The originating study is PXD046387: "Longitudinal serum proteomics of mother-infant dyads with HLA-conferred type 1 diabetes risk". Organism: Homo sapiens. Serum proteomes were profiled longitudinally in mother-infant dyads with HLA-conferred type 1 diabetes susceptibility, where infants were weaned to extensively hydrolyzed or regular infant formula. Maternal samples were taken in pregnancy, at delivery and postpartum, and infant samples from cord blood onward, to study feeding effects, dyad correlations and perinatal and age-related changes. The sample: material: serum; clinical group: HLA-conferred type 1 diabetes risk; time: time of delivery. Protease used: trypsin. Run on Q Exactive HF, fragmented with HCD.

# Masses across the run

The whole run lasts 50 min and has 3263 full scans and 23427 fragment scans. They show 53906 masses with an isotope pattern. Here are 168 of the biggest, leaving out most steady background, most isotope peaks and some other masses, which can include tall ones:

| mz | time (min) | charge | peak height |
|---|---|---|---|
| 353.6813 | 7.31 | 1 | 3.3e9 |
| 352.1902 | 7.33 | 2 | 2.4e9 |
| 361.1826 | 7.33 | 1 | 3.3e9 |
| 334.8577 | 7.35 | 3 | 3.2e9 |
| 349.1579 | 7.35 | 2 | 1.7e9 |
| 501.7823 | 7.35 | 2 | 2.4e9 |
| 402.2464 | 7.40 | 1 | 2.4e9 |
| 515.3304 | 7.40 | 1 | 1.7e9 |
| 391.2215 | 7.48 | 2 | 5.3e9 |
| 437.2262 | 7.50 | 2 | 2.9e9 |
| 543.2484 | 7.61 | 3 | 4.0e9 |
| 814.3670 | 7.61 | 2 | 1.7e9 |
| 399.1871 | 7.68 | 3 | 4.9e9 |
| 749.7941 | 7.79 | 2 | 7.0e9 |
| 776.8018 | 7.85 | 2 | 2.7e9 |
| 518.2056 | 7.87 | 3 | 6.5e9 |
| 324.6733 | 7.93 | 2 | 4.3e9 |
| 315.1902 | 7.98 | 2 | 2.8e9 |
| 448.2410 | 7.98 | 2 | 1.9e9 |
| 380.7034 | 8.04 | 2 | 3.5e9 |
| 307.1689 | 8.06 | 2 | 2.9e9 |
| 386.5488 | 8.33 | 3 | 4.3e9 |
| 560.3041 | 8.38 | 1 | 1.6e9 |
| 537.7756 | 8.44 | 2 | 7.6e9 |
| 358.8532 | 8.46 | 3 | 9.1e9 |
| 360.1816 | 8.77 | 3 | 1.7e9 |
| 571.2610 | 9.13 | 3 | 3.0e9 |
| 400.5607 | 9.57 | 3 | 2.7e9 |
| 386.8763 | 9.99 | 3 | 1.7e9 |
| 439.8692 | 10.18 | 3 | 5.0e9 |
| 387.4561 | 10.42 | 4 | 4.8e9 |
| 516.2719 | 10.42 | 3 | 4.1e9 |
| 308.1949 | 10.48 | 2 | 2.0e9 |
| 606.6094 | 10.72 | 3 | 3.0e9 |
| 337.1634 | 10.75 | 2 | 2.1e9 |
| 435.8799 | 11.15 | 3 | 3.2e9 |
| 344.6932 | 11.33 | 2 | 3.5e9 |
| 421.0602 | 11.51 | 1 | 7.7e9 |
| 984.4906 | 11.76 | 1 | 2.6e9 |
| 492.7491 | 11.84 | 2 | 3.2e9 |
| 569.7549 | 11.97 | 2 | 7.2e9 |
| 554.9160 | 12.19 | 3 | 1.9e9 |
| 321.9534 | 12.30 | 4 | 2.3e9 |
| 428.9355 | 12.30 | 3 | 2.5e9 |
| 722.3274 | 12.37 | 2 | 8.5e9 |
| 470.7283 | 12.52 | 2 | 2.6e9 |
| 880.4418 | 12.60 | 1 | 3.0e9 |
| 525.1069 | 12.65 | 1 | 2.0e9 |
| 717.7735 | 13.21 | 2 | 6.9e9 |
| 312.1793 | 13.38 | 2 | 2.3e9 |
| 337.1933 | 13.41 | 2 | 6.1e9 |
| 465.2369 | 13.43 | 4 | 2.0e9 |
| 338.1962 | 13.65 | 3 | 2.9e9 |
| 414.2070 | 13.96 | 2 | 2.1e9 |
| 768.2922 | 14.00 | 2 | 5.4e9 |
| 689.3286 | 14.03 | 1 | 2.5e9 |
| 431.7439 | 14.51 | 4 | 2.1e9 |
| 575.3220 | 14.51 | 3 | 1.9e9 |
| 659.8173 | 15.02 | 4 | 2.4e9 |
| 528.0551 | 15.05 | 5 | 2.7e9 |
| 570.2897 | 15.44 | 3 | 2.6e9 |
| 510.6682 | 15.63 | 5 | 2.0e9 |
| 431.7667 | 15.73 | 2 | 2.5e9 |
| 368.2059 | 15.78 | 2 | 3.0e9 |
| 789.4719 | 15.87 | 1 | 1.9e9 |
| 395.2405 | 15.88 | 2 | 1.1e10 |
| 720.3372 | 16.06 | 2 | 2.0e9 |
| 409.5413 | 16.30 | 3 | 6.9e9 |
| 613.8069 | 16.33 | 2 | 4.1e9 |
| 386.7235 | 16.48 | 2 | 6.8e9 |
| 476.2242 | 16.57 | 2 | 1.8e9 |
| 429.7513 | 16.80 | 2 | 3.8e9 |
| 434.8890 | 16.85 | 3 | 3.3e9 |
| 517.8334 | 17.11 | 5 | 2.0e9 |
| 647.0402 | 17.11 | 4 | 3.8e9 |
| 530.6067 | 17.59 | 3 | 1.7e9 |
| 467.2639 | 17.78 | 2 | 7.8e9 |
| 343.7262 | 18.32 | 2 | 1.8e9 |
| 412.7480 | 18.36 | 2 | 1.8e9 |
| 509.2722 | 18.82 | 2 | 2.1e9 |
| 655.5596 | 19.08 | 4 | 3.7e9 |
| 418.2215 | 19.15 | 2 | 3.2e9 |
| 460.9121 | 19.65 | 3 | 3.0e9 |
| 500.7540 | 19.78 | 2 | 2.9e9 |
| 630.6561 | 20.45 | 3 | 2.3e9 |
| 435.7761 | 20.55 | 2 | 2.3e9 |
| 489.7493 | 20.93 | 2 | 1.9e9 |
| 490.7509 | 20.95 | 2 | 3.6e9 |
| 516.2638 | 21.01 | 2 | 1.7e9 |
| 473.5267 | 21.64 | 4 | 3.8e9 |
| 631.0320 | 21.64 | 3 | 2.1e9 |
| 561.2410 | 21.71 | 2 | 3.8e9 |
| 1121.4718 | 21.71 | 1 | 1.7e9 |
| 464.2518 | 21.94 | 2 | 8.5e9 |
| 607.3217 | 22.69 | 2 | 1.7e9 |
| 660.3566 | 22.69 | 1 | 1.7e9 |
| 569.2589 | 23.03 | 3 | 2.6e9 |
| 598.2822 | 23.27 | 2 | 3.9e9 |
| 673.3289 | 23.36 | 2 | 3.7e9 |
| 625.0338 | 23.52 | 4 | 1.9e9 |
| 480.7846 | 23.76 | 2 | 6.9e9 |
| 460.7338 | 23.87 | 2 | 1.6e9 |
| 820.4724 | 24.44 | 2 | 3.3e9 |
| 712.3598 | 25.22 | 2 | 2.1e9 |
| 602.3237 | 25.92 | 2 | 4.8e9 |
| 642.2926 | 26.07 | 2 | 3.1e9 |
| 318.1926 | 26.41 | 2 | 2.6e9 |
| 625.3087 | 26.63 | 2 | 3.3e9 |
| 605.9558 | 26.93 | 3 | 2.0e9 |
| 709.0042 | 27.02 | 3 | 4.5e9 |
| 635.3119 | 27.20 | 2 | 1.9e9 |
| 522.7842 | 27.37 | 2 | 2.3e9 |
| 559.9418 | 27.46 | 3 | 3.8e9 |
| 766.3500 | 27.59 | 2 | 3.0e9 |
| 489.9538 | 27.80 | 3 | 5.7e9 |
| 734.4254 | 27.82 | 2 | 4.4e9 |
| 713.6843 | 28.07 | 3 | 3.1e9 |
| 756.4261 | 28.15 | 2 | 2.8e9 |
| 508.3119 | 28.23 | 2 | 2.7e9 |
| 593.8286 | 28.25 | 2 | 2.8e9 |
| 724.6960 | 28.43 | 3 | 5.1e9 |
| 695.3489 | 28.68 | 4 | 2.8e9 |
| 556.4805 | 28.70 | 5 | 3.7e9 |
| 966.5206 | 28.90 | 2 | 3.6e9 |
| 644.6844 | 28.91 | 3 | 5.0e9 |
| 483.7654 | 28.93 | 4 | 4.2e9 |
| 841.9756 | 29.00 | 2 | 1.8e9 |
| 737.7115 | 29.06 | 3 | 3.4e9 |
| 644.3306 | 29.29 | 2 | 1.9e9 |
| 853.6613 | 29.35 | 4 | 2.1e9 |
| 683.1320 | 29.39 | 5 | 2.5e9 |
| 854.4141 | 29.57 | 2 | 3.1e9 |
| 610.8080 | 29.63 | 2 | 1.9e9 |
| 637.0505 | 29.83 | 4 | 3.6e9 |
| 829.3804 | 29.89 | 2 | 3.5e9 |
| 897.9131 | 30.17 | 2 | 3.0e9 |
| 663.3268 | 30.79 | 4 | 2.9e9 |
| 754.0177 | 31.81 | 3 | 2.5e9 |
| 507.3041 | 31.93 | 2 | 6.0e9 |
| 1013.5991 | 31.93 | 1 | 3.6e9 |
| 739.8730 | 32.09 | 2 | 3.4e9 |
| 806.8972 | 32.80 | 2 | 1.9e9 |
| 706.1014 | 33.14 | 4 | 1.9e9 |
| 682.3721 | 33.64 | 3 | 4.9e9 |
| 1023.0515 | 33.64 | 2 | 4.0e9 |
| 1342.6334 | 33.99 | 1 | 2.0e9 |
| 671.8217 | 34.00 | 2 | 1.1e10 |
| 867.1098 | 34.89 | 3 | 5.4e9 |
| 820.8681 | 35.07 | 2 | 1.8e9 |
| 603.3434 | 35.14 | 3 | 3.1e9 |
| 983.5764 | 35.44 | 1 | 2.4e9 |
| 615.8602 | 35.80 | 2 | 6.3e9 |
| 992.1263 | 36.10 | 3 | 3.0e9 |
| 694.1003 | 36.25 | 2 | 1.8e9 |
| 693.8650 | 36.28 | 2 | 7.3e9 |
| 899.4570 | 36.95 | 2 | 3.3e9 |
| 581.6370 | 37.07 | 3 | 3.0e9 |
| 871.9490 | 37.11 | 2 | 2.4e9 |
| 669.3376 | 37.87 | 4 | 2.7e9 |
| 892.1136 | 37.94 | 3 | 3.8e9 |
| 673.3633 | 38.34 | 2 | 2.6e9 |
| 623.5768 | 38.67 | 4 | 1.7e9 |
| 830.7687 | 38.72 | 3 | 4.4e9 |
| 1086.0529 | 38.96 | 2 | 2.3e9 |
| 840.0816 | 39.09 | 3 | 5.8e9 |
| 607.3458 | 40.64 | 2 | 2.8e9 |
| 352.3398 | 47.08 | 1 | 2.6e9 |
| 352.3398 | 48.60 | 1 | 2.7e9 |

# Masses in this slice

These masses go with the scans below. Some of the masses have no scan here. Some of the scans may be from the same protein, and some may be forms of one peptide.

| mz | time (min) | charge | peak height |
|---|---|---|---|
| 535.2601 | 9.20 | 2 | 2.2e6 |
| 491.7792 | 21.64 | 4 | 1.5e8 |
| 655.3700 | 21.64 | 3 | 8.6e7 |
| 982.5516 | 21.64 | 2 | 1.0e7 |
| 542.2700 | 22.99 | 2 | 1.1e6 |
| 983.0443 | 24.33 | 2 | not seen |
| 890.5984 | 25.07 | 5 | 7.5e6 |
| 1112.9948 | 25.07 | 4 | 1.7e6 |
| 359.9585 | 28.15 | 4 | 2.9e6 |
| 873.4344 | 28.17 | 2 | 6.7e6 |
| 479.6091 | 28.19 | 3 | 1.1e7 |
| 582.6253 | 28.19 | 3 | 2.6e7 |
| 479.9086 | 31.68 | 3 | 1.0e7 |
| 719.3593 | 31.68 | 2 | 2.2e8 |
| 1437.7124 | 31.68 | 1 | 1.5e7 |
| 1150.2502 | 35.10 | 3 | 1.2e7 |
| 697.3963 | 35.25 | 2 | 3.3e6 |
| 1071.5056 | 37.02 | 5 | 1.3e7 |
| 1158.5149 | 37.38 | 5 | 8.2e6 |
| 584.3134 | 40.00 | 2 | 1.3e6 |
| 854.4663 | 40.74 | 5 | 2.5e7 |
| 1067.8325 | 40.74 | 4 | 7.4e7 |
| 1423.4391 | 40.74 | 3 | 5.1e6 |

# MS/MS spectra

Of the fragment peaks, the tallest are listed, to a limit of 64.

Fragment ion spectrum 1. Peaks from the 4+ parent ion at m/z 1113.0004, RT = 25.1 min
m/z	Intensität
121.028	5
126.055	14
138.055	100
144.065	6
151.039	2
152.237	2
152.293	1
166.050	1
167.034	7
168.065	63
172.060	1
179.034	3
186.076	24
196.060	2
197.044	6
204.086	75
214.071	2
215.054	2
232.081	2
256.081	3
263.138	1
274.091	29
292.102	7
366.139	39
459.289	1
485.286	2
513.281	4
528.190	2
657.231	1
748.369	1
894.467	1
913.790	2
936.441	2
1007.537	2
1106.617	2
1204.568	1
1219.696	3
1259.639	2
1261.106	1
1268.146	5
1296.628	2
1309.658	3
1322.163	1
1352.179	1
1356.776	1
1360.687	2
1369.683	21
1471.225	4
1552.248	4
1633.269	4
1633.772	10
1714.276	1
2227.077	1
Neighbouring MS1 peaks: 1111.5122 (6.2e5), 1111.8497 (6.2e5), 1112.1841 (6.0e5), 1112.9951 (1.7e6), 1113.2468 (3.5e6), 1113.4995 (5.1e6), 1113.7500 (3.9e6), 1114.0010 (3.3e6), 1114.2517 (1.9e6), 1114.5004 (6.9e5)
Peak labels: [(459.289, "y4"), (748.369, "y6 +C[Carbamidomethyl]E"), (936.441, "y8 +ST"), (263.138, "b2 +VY"), (513.281, "b4 +IH"), (894.467, "b7 +PFH"), (1007.537, "b8 +L"), (1106.617, "b9 +V"), (1219.696, "b10 +I"), (1356.776, "b11 +H"), (485.286, "a4"), (138.055, "HexNAc fragment"), (144.065, "HexNAc fragment"), (168.065, "HexNAc-2H2O"), (186.076, "HexNAc-H2O"), (204.086, "HexNAc"), (274.091, "NeuAc-H2O"), (292.102, "NeuAc"), (366.139, "HexHexNAc"), (528.190, "Hex2HexNAc"), (657.231, "HexHexNAcNeuAc"), (1268.146, "Y0 2+"), (1369.683, "Y1 2+"), (1471.225, "Y2 2+"), (1552.248, "Y3 2+"), (1633.269, "Y4 2+"), (1714.276, "Y5 2+"), (1633.772, "Y4 2+ isotope")]
Top hit: VYIHPFHLVIHN[Glycan:HexNAc4Hex5NeuAc1]ESTC[Carbamidomethyl]EQLAK (90%)
Protein: Angiotensinogen (AGT, P01019)

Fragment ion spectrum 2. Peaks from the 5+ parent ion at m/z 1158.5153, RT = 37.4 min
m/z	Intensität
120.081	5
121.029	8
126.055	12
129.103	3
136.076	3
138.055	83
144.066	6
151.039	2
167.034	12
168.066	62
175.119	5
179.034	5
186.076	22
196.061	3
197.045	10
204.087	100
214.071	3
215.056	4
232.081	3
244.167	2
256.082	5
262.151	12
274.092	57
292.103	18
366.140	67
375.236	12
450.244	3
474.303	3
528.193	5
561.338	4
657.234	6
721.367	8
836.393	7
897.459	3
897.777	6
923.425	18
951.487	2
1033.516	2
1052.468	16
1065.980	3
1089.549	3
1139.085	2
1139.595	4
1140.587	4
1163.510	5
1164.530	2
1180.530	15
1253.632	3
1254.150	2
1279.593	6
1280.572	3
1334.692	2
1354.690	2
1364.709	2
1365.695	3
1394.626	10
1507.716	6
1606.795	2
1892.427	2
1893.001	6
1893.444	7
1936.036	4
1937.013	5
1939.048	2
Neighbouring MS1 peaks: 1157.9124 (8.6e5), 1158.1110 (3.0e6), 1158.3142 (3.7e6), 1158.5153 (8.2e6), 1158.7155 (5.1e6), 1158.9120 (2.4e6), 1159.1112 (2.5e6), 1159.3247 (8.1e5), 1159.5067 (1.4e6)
Peak labels: none made
Top hit: unidentified

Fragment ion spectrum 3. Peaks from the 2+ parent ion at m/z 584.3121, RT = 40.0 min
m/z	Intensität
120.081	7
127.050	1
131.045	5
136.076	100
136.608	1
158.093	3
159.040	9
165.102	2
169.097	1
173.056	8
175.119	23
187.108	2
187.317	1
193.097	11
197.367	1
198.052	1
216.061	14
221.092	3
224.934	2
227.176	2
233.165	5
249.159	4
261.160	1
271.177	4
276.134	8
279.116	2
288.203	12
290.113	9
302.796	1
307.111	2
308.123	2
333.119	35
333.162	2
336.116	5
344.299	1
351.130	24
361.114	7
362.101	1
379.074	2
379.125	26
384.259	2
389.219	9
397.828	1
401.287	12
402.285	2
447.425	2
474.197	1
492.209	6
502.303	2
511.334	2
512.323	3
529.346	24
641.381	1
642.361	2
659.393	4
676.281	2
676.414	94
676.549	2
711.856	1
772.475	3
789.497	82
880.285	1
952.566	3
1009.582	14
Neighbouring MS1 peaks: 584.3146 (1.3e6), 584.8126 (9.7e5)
Peak labels: [(175.119, "y1 +R"), (288.203, "y2 +L"), (401.287, "y3 +L"), (529.346, "y4 +Q"), (676.414, "y5 +F"), (789.497, "y6 +L"), (952.566, "y7 +Y"), (1009.582, "y8 +G"), (159.040, "b1 +[Carbamyl]-D"), (216.061, "b2 +G"), (379.125, "b3 +Y"), (492.209, "b4 +L"), (158.093, "y1-NH3"), (271.177, "y2-NH3"), (384.259, "y3-NH3"), (511.334, "y4-H2O"), (512.323, "y4-NH3"), (659.393, "y5-NH3"), (772.475, "y6-NH3"), (198.052, "b2-H2O"), (361.114, "b3-H2O"), (474.197, "b4-H2O"), (131.045, "a1"), (351.130, "a3"), (193.097, "GY-CO internal"), (221.092, "GY internal"), (227.176, "LL internal"), (233.165, "LF-CO internal"), (261.160, "LF internal"), (276.134, "FQ internal"), (389.219, "LFQ internal"), (502.303, "LFQL internal"), (120.081, "immonium F"), (136.076, "immonium Y")]
Top hit: [Carbamyl]-DGYLFQLLR (85%); else anything else (15%)
Protein: Histidine-rich glycoprotein (HRG, P04196)

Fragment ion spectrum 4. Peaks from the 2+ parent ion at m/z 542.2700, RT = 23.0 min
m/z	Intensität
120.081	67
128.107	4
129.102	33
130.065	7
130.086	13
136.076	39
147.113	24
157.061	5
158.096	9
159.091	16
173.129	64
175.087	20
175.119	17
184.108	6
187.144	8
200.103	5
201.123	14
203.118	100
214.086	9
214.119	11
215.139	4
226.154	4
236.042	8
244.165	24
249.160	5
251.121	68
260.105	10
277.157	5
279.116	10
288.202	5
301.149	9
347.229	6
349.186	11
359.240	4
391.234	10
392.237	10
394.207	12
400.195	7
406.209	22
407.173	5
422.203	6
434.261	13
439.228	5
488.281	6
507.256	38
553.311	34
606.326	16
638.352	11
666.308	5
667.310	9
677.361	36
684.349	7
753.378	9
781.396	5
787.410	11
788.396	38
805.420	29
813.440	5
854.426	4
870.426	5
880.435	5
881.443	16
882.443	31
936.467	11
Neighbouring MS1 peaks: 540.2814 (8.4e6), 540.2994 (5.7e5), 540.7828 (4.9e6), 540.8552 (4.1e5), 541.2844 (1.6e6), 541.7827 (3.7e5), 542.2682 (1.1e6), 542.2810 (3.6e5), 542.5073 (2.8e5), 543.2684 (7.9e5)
Peak labels: [(147.113, "y1 +K"), (349.186, "y2 +W[Oxidation]"), (406.209, "y3 +G"), (507.256, "y4 +T"), (606.326, "y5 +V"), (677.361, "y6 +A"), (805.420, "y7 +Q"), (936.467, "y8 +M"), (279.116, "b2 +FM"), (407.173, "b3 +Q"), (129.102, "y1-H2O"), (130.086, "y1-NH3"), (787.410, "y7-H2O"), (788.396, "y7-NH3"), (394.207, "y7-H2O 2+"), (251.121, "a2"), (173.129, "VT-CO internal"), (200.103, "QA internal"), (201.123, "VT internal"), (260.105, "MQ internal"), (120.081, "immonium F"), (159.091, "immonium W")]
Top hit: FMQAVTGW[Oxidation]K (90%)
Protein: Angiotensinogen (AGT, P01019)

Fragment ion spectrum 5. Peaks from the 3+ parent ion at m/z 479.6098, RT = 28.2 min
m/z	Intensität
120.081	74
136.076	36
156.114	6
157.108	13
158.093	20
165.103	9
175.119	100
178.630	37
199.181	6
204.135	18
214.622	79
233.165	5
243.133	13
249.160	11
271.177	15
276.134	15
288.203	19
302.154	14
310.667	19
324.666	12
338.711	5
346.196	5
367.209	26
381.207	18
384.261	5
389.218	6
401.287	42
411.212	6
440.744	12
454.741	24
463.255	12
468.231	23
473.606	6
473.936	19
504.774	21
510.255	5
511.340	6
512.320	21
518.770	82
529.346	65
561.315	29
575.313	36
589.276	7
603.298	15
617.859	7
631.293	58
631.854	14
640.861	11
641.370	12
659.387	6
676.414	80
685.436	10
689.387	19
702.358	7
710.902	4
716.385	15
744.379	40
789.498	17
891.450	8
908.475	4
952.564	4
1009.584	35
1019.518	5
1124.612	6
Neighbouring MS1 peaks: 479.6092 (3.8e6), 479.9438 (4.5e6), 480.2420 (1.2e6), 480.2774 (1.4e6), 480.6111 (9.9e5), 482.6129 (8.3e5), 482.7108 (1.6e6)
Relative to scan 3, the neutral mass is about 269.20 Da heavier. Recurring here: scan 3's y1, y2, y3, y4, y5, y6, y7 and y8.
Peak labels: [(175.119, "y1 +R"), (288.203, "y2 +L"), (401.287, "y3 +L"), (529.346, "y4 +Q"), (676.414, "y5 +F"), (338.711, "y5 2+"), (789.498, "y6 +L"), (952.564, "y7 +Y"), (1009.584, "y8 +G"), (1124.612, "y9 +D"), (640.861, "y10 2+ +R"), (157.108, "b2 2+ +RR"), (214.622, "b3 2+ +D"), (243.133, "b4 2+ +G"), (324.666, "b5 2+ +Y"), (381.207, "b6 2+ +L"), (908.475, "b7 +F"), (454.741, "b7 2+"), (518.770, "b8 2+ +Q"), (575.313, "b9 2+ +L"), (631.854, "b10 2+ +L"), (158.093, "y1-NH3"), (271.177, "y2-NH3"), (384.261, "y3-NH3"), (511.340, "y4-H2O"), (512.320, "y4-NH3"), (659.387, "y5-NH3"), (411.212, "b3-NH3"), (468.231, "b4-NH3"), (631.293, "b5-NH3"), (744.379, "b6-NH3"), (891.450, "b7-NH3"), (510.255, "b8-NH3 2+"), (473.606, "precursor-H2O 3+"), (473.936, "precursor-NH3 3+"), (276.134, "FQ internal"), (389.218, "LFQ internal"), (120.081, "immonium F"), (136.076, "immonium Y")]
Top hit: RRDGYLFQLLR (99%)
Protein: Histidine-rich glycoprotein (HRG, P04196)

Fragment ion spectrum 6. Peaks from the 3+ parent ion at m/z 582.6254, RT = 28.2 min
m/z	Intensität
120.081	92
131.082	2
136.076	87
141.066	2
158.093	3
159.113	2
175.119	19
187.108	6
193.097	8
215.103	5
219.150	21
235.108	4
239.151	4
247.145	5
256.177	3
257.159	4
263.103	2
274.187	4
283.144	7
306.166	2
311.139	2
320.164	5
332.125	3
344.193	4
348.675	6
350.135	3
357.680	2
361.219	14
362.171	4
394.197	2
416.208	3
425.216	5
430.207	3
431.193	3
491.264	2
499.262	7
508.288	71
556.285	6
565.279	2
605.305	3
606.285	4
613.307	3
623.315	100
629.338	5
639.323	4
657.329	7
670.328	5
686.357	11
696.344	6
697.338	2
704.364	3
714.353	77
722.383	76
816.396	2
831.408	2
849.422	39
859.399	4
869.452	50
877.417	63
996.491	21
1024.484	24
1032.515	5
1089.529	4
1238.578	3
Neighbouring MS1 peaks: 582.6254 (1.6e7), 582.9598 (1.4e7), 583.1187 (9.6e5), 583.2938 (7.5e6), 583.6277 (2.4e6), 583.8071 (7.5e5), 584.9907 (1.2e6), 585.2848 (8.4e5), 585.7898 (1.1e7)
Peak labels: [(175.119, "y1 +R"), (274.187, "y2 +V"), (361.219, "y3 +S"), (508.288, "y4 +F"), (623.315, "y5 +D"), (722.383, "y6 +V"), (869.452, "y7 +F"), (1032.515, "y8 +Y"), (1089.529, "y9 +G"), (256.177, "b2 +VR"), (499.262, "b5 +GGE"), (556.285, "b6 +G"), (657.329, "b7 +T"), (714.353, "b8 +G"), (357.680, "b8 2+"), (877.417, "b9 +Y"), (1024.484, "b10 +F"), (1238.578, "b12 +VD"), (158.093, "y1-NH3"), (257.159, "y2-NH3"), (344.193, "y3-NH3"), (491.264, "y4-NH3"), (605.305, "y5-H2O"), (606.285, "y5-NH3"), (239.151, "b2-NH3"), (120.081, "b2-NH3 2+"), (639.323, "b7-H2O"), (320.164, "b7-H2O 2+"), (696.344, "b8-H2O"), (348.675, "b8-H2O 2+"), (859.399, "b9-H2O"), (430.207, "b9-H2O 2+"), (629.338, "a7"), (686.357, "a8"), (849.422, "a9"), (996.491, "a10"), (159.113, "SV-CO internal"), (187.108, "SV internal"), (215.103, "VD internal"), (219.150, "FV-CO internal"), (235.108, "FS internal"), (247.145, "FV internal"), (263.103, "DF internal"), (283.144, "YF-CO internal"), (311.139, "YF internal"), (332.125, "DFS-H2O internal"), (350.135, "DFS internal"), (362.171, "FVD internal"), (136.076, "immonium Y")]
Top hit: VRGGEGTGYFVDFSVR (99%)
Protein: Histidine-rich glycoprotein (HRG, P04196)

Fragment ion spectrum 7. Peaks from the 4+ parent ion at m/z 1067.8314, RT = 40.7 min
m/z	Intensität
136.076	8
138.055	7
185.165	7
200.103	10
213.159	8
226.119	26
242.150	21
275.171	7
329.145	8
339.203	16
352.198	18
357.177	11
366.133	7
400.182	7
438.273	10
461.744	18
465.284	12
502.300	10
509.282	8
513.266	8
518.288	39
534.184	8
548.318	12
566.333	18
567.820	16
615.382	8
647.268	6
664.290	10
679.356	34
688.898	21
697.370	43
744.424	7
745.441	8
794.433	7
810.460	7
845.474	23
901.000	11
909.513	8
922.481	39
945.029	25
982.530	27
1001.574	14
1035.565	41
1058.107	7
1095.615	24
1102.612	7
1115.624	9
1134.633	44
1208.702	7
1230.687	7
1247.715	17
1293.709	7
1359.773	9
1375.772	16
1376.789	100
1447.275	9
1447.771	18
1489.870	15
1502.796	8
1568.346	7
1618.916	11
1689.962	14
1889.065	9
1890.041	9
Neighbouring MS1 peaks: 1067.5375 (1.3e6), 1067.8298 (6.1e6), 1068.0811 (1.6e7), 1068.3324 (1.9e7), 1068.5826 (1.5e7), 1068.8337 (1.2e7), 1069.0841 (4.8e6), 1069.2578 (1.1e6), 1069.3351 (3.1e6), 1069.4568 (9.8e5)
Peak labels: [(275.171, "y2 +QK"), (502.300, "y4 +NL"), (615.382, "y5 +L"), (744.424, "y6 +E"), (845.474, "y7 +T"), (982.530, "y8 +H"), (1095.615, "y9 +L"), (1208.702, "y10 +I"), (1376.789, "y12 +PA"), (688.898, "y12 2+"), (1489.870, "y13 +L"), (745.441, "y13 2+"), (1618.916, "y14 +E"), (1689.962, "y15 +A"), (909.513, "y16 2+ +Q"), (1889.065, "y17 +A"), (945.029, "y17 2+"), (1001.574, "y18 2+ +L"), (1058.107, "y19 2+ +L"), (1115.624, "y20 2+ +D"), (1293.709, "y23 2+ +DLQ"), (1447.275, "y26 2+ +GSY"), (352.198, "b3 +TIH"), (465.284, "b4 +L"), (566.333, "b5 +T"), (697.370, "b6 +M"), (922.481, "b8 +PQ"), (461.744, "b8 2+"), (1035.565, "b9 +L"), (518.288, "b9 2+"), (1134.633, "b10 +V"), (567.820, "b10 2+"), (1247.715, "b11 +L"), (1375.772, "b12 +Q"), (1359.773, "y12-NH3"), (901.000, "y16-NH3 2+"), (679.356, "b6-H2O"), (509.282, "b9-H2O 2+"), (1230.687, "b11-NH3"), (1502.796, "b14-NH3"), (185.165, "LV-CO internal"), (200.103, "AQ internal"), (213.159, "LV internal"), (226.119, "PQ internal"), (242.150, "QL internal"), (329.145, "QAE internal"), (339.203, "PQL internal"), (357.177, "DLQ internal"), (400.182, "AQAE internal"), (438.273, "PQLV internal"), (136.076, "immonium Y"), (1447.771, "y26 2+ isotope")]
Top hit: TIHLTMPQLVLQGSYDLQDLLAQAELPAILHTELNLQK (99%)
Protein: Angiotensinogen (AGT, P01019)

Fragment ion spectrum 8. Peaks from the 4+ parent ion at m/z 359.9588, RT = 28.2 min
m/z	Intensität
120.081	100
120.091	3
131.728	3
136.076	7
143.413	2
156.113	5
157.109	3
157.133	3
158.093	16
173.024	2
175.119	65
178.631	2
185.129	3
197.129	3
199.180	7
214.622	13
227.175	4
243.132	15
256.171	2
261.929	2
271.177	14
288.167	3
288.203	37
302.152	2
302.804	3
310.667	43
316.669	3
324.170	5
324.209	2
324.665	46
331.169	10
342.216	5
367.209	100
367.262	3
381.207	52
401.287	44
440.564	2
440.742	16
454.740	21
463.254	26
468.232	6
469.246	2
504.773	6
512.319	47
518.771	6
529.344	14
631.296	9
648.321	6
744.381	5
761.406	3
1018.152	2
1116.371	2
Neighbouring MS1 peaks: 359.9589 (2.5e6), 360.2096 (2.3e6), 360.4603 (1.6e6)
Same neutral mass as scan 5, in a different charge state and at about the same time. Recurring here: scan 5's b5 2+, b6 2+, b7 2+, b8 2+, y1, y2, y3 and y4.
Peak labels: [(175.119, "y1 +R"), (288.203, "y2 +L"), (401.287, "y3 +L"), (529.344, "y4 +Q"), (157.109, "b2 2+ +RR"), (214.622, "b3 2+ +D"), (243.132, "b4 2+ +G"), (648.321, "b5 +Y"), (324.665, "b5 2+"), (761.406, "b6 +L"), (381.207, "b6 2+"), (454.740, "b7 2+ +F"), (518.771, "b8 2+ +Q"), (158.093, "y1-NH3"), (271.177, "y2-NH3"), (512.319, "y4-NH3"), (468.232, "b4-NH3"), (631.296, "b5-NH3"), (744.381, "b6-NH3"), (199.180, "LL-CO internal"), (227.175, "LL internal"), (120.081, "immonium F"), (136.076, "immonium Y")]
Top hit: RRDGYLFQLLR (99%)
Protein: Histidine-rich glycoprotein (HRG, P04196)

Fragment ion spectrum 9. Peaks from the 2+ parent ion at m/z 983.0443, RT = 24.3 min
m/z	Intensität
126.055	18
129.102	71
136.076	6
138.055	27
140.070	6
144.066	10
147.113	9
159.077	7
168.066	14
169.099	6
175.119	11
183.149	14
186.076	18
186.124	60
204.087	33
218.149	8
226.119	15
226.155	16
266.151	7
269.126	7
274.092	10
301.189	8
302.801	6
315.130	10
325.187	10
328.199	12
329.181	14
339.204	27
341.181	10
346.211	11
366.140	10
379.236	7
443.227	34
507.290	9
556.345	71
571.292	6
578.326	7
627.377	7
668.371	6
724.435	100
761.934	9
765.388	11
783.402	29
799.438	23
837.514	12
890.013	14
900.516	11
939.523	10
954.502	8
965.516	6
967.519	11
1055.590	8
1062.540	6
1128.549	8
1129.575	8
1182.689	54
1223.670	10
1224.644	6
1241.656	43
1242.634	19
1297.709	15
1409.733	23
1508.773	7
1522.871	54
Peak labels: [(147.113, "y1 +K"), (218.149, "y2 +A"), (346.211, "y3 +Q"), (556.345, "y5 +PI"), (627.377, "y6 +A"), (724.435, "y7 +P"), (837.514, "y8 +I"), (1182.689, "y11 +PTF"), (1297.709, "y12 +D"), (1522.871, "y14 +PK"), (761.934, "y14 2+"), (890.013, "y17 2+ +AGK"), (315.130, "b4"), (443.227, "b5 +K"), (668.371, "b7 +PK"), (783.402, "b8 +D"), (1128.549, "b11 +PTF"), (1241.656, "b12 +I"), (1409.733, "b14 +PA"), (129.102, "y1-H2O"), (328.199, "y3-H2O"), (329.181, "y3-NH3"), (765.388, "b8-H2O"), (1224.644, "b12-NH3"), (159.077, "a2"), (169.099, "PA internal"), (186.124, "GK internal"), (226.155, "KP internal"), (266.151, "PAP internal"), (339.204, "PIQ internal"), (341.181, "PKD internal"), (379.236, "IPAP internal"), (507.290, "PAPIQ internal"), (578.326, "PAPIQA internal")]
Top hit: AN[Deamidated]AGKPKDPTFIPAPIQAK (98%)
Protein: Angiotensinogen (AGT, P01019)

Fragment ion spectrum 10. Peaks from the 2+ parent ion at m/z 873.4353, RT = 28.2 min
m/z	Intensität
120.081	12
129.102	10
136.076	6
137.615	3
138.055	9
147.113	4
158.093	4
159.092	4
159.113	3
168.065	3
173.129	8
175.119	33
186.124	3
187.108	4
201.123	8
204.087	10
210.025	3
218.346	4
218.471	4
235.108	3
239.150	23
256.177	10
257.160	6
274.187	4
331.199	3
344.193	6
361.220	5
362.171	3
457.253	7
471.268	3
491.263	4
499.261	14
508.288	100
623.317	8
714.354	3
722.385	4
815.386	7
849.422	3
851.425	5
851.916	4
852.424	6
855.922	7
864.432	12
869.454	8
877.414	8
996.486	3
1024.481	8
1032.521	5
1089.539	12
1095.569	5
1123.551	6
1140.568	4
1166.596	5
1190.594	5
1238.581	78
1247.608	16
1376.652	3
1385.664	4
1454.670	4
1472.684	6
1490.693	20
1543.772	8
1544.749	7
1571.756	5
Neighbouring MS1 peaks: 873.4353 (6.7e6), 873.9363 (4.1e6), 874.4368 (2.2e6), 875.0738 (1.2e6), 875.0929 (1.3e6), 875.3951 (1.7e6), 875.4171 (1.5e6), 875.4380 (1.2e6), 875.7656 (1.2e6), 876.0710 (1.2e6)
Same neutral mass as scan 6, in a different charge state and at about the same time. The peaks in common include that scan's y2, y3, y4, y5, y6, y7, y8 and y9.
Peak labels: [(175.119, "y1 +R"), (274.187, "y2 +V"), (361.220, "y3 +S"), (508.288, "y4 +F"), (623.317, "y5 +D"), (722.385, "y6 +V"), (869.454, "y7 +F"), (1032.521, "y8 +Y"), (1089.539, "y9 +G"), (1190.594, "y10 +T"), (1247.608, "y11 +G"), (1376.652, "y12 +E"), (1490.693, "y14 +GG"), (256.177, "b2 +VR"), (499.261, "b5 +GGE"), (714.354, "b8 +GTG"), (877.414, "b9 +Y"), (1024.481, "b10 +F"), (1123.551, "b11 +V"), (1238.581, "b12 +D"), (1472.684, "b14 +FS"), (1571.756, "b15 +V"), (158.093, "y1-NH3"), (257.160, "y2-NH3"), (344.193, "y3-NH3"), (491.263, "y4-NH3"), (852.424, "y7-NH3"), (815.386, "y15-NH3 2+"), (239.150, "b2-NH3"), (1454.670, "b14-H2O"), (471.268, "a5"), (849.422, "a9"), (996.486, "a10"), (864.432, "precursor-H2O 2+"), (159.113, "SV-CO internal"), (187.108, "SV internal"), (235.108, "FS internal"), (362.171, "FVD internal"), (120.081, "immonium F"), (136.076, "immonium Y")]
Top hit: VRGGEGTGYFVDFSVR (99%)
Protein: Histidine-rich glycoprotein (HRG, P04196)

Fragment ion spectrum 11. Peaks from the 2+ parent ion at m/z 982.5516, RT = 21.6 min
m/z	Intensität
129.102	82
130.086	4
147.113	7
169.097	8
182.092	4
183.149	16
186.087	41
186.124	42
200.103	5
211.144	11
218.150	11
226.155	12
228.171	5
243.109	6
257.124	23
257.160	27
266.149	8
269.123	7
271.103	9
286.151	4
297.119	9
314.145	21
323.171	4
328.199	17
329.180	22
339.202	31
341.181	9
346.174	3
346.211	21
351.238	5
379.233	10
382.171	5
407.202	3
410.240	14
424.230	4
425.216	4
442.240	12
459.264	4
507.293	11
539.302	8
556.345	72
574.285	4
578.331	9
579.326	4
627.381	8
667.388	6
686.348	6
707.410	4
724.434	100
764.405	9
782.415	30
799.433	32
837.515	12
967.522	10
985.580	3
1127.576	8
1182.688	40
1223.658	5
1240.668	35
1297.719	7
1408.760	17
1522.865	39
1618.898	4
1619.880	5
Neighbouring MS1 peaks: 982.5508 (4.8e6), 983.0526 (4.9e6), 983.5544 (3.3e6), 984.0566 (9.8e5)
Against scan 9, this peptide measures about 0.99 Da lighter. The peaks in common include scan 9's y3, y5, y6, y7, y8, y11, y12 and y14. Moved by the same mass: that scan's b4 to 314.145, b5 to 442.240, b7 to 667.388, b8 to 782.415, b11 to 1127.576.
Peak labels: [(147.113, "y1 +K"), (218.150, "y2 +A"), (346.211, "y3 +Q"), (556.345, "y5 +PI"), (627.381, "y6 +A"), (724.434, "y7 +P"), (837.515, "y8 +I"), (1182.688, "y11 +PTF"), (1297.719, "y12 +D"), (1522.865, "y14 +PK"), (186.087, "b2 +AN"), (257.124, "b3 +A"), (314.145, "b4 +G"), (442.240, "b5 +K"), (667.388, "b7 +PK"), (782.415, "b8 +D"), (1127.576, "b11 +PTF"), (1240.668, "b12 +I"), (1408.760, "b14 +PA"), (1618.898, "b16 +PI"), (129.102, "y1-H2O"), (130.086, "y1-NH3"), (328.199, "y3-H2O"), (329.180, "y3-NH3"), (707.410, "y7-NH3"), (297.119, "b4-NH3"), (424.230, "b5-H2O"), (425.216, "b5-NH3"), (764.405, "b8-H2O"), (286.151, "a4"), (169.097, "PA internal"), (183.149, "IP-CO internal"), (186.124, "GK internal"), (200.103, "QA internal"), (211.144, "IP internal"), (226.155, "KP internal"), (243.109, "NAG internal"), (257.160, "AGK internal"), (266.149, "PAP internal"), (339.202, "PIQ internal"), (341.181, "PKD internal"), (346.174, "PTF internal"), (379.233, "IPAP internal"), (410.240, "APIQ internal"), (507.293, "PAPIQ internal"), (578.331, "PAPIQA internal"), (686.348, "PKDPTF internal")]
Top hit: ANAGKPKDPTFIPAPIQAK (99%)
Protein: Angiotensinogen (AGT, P01019)

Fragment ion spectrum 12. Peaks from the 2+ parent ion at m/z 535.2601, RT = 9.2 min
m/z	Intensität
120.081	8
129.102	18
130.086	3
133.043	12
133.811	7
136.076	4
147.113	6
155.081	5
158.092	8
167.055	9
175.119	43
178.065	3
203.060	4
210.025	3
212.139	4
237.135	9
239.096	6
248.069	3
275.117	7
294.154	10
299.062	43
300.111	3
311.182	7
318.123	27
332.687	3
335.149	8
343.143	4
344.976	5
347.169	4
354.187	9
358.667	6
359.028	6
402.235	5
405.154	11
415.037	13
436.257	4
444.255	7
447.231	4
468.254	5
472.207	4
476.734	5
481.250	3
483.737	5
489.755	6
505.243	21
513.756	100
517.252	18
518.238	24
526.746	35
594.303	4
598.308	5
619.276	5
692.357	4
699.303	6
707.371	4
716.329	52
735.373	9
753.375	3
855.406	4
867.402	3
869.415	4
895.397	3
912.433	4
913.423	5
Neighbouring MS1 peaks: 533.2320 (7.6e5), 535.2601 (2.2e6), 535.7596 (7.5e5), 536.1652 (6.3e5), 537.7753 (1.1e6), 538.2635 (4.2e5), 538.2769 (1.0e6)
Peak labels: [(175.119, "y1 +R"), (335.149, "y2 +C[Carbamidomethyl]"), (472.207, "y3 +H"), (619.276, "y4 +F"), (716.329, "y5 +P"), (358.667, "y5 2+"), (354.187, "b3 +[Carbamyl]-GPR"), (598.308, "b5 +PF"), (735.373, "b6 +H"), (895.397, "b7 +C[Carbamidomethyl]"), (158.092, "y1-NH3"), (318.123, "y2-NH3"), (699.303, "y5-NH3"), (855.406, "y6-NH3"), (476.734, "y7-NH3 2+"), (707.371, "a6"), (867.402, "a7"), (526.746, "precursor-NH3 2+"), (120.081, "immonium F"), (133.043, "immonium C(cam)")]
Top hit: [Carbamyl]-GPRPFHC[Carbamidomethyl]R (80%); else anything else (20%)
Protein: Histidine-rich glycoprotein (HRG, P04196), if the peptide is right

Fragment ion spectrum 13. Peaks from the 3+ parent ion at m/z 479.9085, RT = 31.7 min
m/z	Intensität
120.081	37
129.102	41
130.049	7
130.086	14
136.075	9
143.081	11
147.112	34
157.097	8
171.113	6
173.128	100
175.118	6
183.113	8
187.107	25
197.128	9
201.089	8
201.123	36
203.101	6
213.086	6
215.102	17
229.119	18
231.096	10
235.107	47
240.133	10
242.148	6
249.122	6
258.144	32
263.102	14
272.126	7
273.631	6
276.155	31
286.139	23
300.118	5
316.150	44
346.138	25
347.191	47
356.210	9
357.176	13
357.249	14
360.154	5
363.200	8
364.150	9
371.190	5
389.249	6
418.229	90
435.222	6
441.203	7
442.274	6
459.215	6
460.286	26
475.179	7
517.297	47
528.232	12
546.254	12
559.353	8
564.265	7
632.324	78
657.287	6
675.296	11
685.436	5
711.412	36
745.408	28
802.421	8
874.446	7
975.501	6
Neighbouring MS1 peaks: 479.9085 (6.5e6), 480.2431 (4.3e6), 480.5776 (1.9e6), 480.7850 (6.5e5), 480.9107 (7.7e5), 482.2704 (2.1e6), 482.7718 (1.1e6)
Peak labels: [(147.112, "y1 +K"), (276.155, "y2 +E"), (347.191, "y3 +A"), (418.229, "y4 +A"), (517.297, "y5 +V"), (632.324, "y6 +D"), (745.408, "y7 +L"), (874.446, "y8 +E"), (975.501, "y9 +T"), (201.123, "b2 +SL"), (316.150, "b3 +D"), (564.265, "b5 +FT"), (129.102, "y1-H2O"), (130.086, "y1-NH3"), (258.144, "y2-H2O"), (183.113, "b2-H2O"), (546.254, "b5-H2O"), (675.296, "b6-H2O"), (173.128, "a2"), (143.081, "AA internal"), (171.113, "VA internal"), (187.107, "DV-CO internal"), (203.101, "TE-CO internal"), (213.086, "TE-H2O internal"), (215.102, "DV internal"), (229.119, "LD internal"), (231.096, "TE internal"), (235.107, "DF-CO internal"), (242.148, "VAA internal"), (249.122, "FT internal"), (263.102, "DF internal"), (272.126, "AAE internal"), (286.139, "DVA internal"), (346.138, "DFT-H2O internal"), (357.176, "DVAA internal"), (364.150, "DFT internal"), (371.190, "VAAE internal"), (120.081, "immonium F")]
Top hit: SLDFTELDVAAEK (99%)
Protein: Angiotensinogen (AGT, P01019)

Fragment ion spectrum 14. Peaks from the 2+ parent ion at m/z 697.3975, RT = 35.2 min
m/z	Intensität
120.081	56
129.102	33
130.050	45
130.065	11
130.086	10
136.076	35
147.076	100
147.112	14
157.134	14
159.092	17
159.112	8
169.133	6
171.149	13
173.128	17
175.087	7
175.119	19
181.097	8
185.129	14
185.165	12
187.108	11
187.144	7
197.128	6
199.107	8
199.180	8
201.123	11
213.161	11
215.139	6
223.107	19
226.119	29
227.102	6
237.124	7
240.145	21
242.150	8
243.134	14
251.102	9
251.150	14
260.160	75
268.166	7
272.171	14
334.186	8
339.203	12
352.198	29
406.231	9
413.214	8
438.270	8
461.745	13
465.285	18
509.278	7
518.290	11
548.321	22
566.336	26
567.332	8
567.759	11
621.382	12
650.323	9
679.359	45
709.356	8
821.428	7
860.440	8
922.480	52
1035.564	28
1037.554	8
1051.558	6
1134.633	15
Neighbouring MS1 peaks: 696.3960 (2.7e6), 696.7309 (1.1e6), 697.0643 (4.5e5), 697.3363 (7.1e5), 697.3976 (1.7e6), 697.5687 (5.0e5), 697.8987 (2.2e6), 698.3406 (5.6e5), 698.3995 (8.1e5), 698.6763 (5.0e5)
Against scan 7, the neutral mass is about 2874.52 Da lighter. Shared peaks include that scan's b3, b4, b8, b8 2+, b9, b9 2+ and b10.
Peak labels: [(147.076, "y1 +Q"), (260.160, "y2 +L"), (215.139, "b2 +TI"), (352.198, "b3 +H"), (465.285, "b4 +L"), (922.480, "b8"), (461.745, "b8 2+"), (1035.564, "b9 +L"), (518.290, "b9 2+"), (1134.633, "b10 +V"), (130.050, "y1-NH3"), (242.150, "y2-H2O"), (243.134, "y2-NH3"), (197.128, "b2-H2O"), (334.186, "b3-H2O"), (548.321, "b5-H2O"), (679.359, "b6-H2O"), (509.278, "b9-H2O 2+"), (187.144, "a2"), (185.165, "LV-CO internal"), (213.161, "LV internal"), (226.119, "PQ internal"), (251.150, "IH internal"), (339.203, "PQL internal"), (438.270, "PQLV internal")]
Top hit: TIHLTMPQLVLQ (99%)
Protein: Angiotensinogen (AGT, P01019)

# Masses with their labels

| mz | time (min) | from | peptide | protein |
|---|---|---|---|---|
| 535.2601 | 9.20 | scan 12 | [Carbamyl]-GPRPFHC[Carbamidomethyl]R (uncertain) | HRG, if the peptide is right |
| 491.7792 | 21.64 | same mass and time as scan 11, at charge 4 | ANAGKPKDPTFIPAPIQAK | AGT |
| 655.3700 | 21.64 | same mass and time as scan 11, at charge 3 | ANAGKPKDPTFIPAPIQAK | AGT |
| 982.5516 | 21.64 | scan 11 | ANAGKPKDPTFIPAPIQAK | AGT |
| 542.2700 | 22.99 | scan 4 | FMQAVTGW[Oxidation]K | AGT |
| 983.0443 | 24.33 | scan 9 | AN[Deamidated]AGKPKDPTFIPAPIQAK | AGT |
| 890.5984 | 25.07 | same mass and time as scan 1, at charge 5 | VYIHPFHLVIHN[Glycan:HexNAc4Hex5NeuAc1]ESTC[Carbamidomethyl]EQLAK | AGT |
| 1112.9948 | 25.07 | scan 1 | VYIHPFHLVIHN[Glycan:HexNAc4Hex5NeuAc1]ESTC[Carbamidomethyl]EQLAK | AGT |
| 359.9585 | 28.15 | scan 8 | RRDGYLFQLLR | HRG |
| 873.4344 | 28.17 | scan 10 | VRGGEGTGYFVDFSVR | HRG |
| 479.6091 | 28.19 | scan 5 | RRDGYLFQLLR | HRG |
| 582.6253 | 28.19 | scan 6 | VRGGEGTGYFVDFSVR | HRG |
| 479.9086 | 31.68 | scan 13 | SLDFTELDVAAEK | AGT |
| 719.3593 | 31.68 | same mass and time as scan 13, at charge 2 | SLDFTELDVAAEK | AGT |
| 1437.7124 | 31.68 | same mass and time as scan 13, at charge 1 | SLDFTELDVAAEK | AGT |
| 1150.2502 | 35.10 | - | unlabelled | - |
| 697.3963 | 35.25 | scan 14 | TIHLTMPQLVLQ | AGT |
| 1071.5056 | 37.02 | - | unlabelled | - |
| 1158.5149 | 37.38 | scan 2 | unlabelled | - |
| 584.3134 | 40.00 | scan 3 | [Carbamyl]-DGYLFQLLR | HRG |
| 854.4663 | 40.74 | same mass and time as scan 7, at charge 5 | TIHLTMPQLVLQGSYDLQDLLAQAELPAILHTELNLQK | AGT |
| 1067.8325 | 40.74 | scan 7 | TIHLTMPQLVLQGSYDLQDLLAQAELPAILHTELNLQK | AGT |
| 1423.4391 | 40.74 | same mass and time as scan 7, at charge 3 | TIHLTMPQLVLQGSYDLQDLLAQAELPAILHTELNLQK | AGT |

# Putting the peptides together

- Scans 1, 4, 7, 9, 11, 13 and 14: 6 peptides of Angiotensinogen (AGT, P01019). These scans cover residues 27-66, 229-241, 245-253 and 367-404 of its 476 residues.
- Scans 3, 5, 6, 8 and 10: 3 peptides of Histidine-rich glycoprotein (HRG, P04196). These scans cover residues 42-52 and 186-201 of its 525 residues. Scan 12 may belong here too.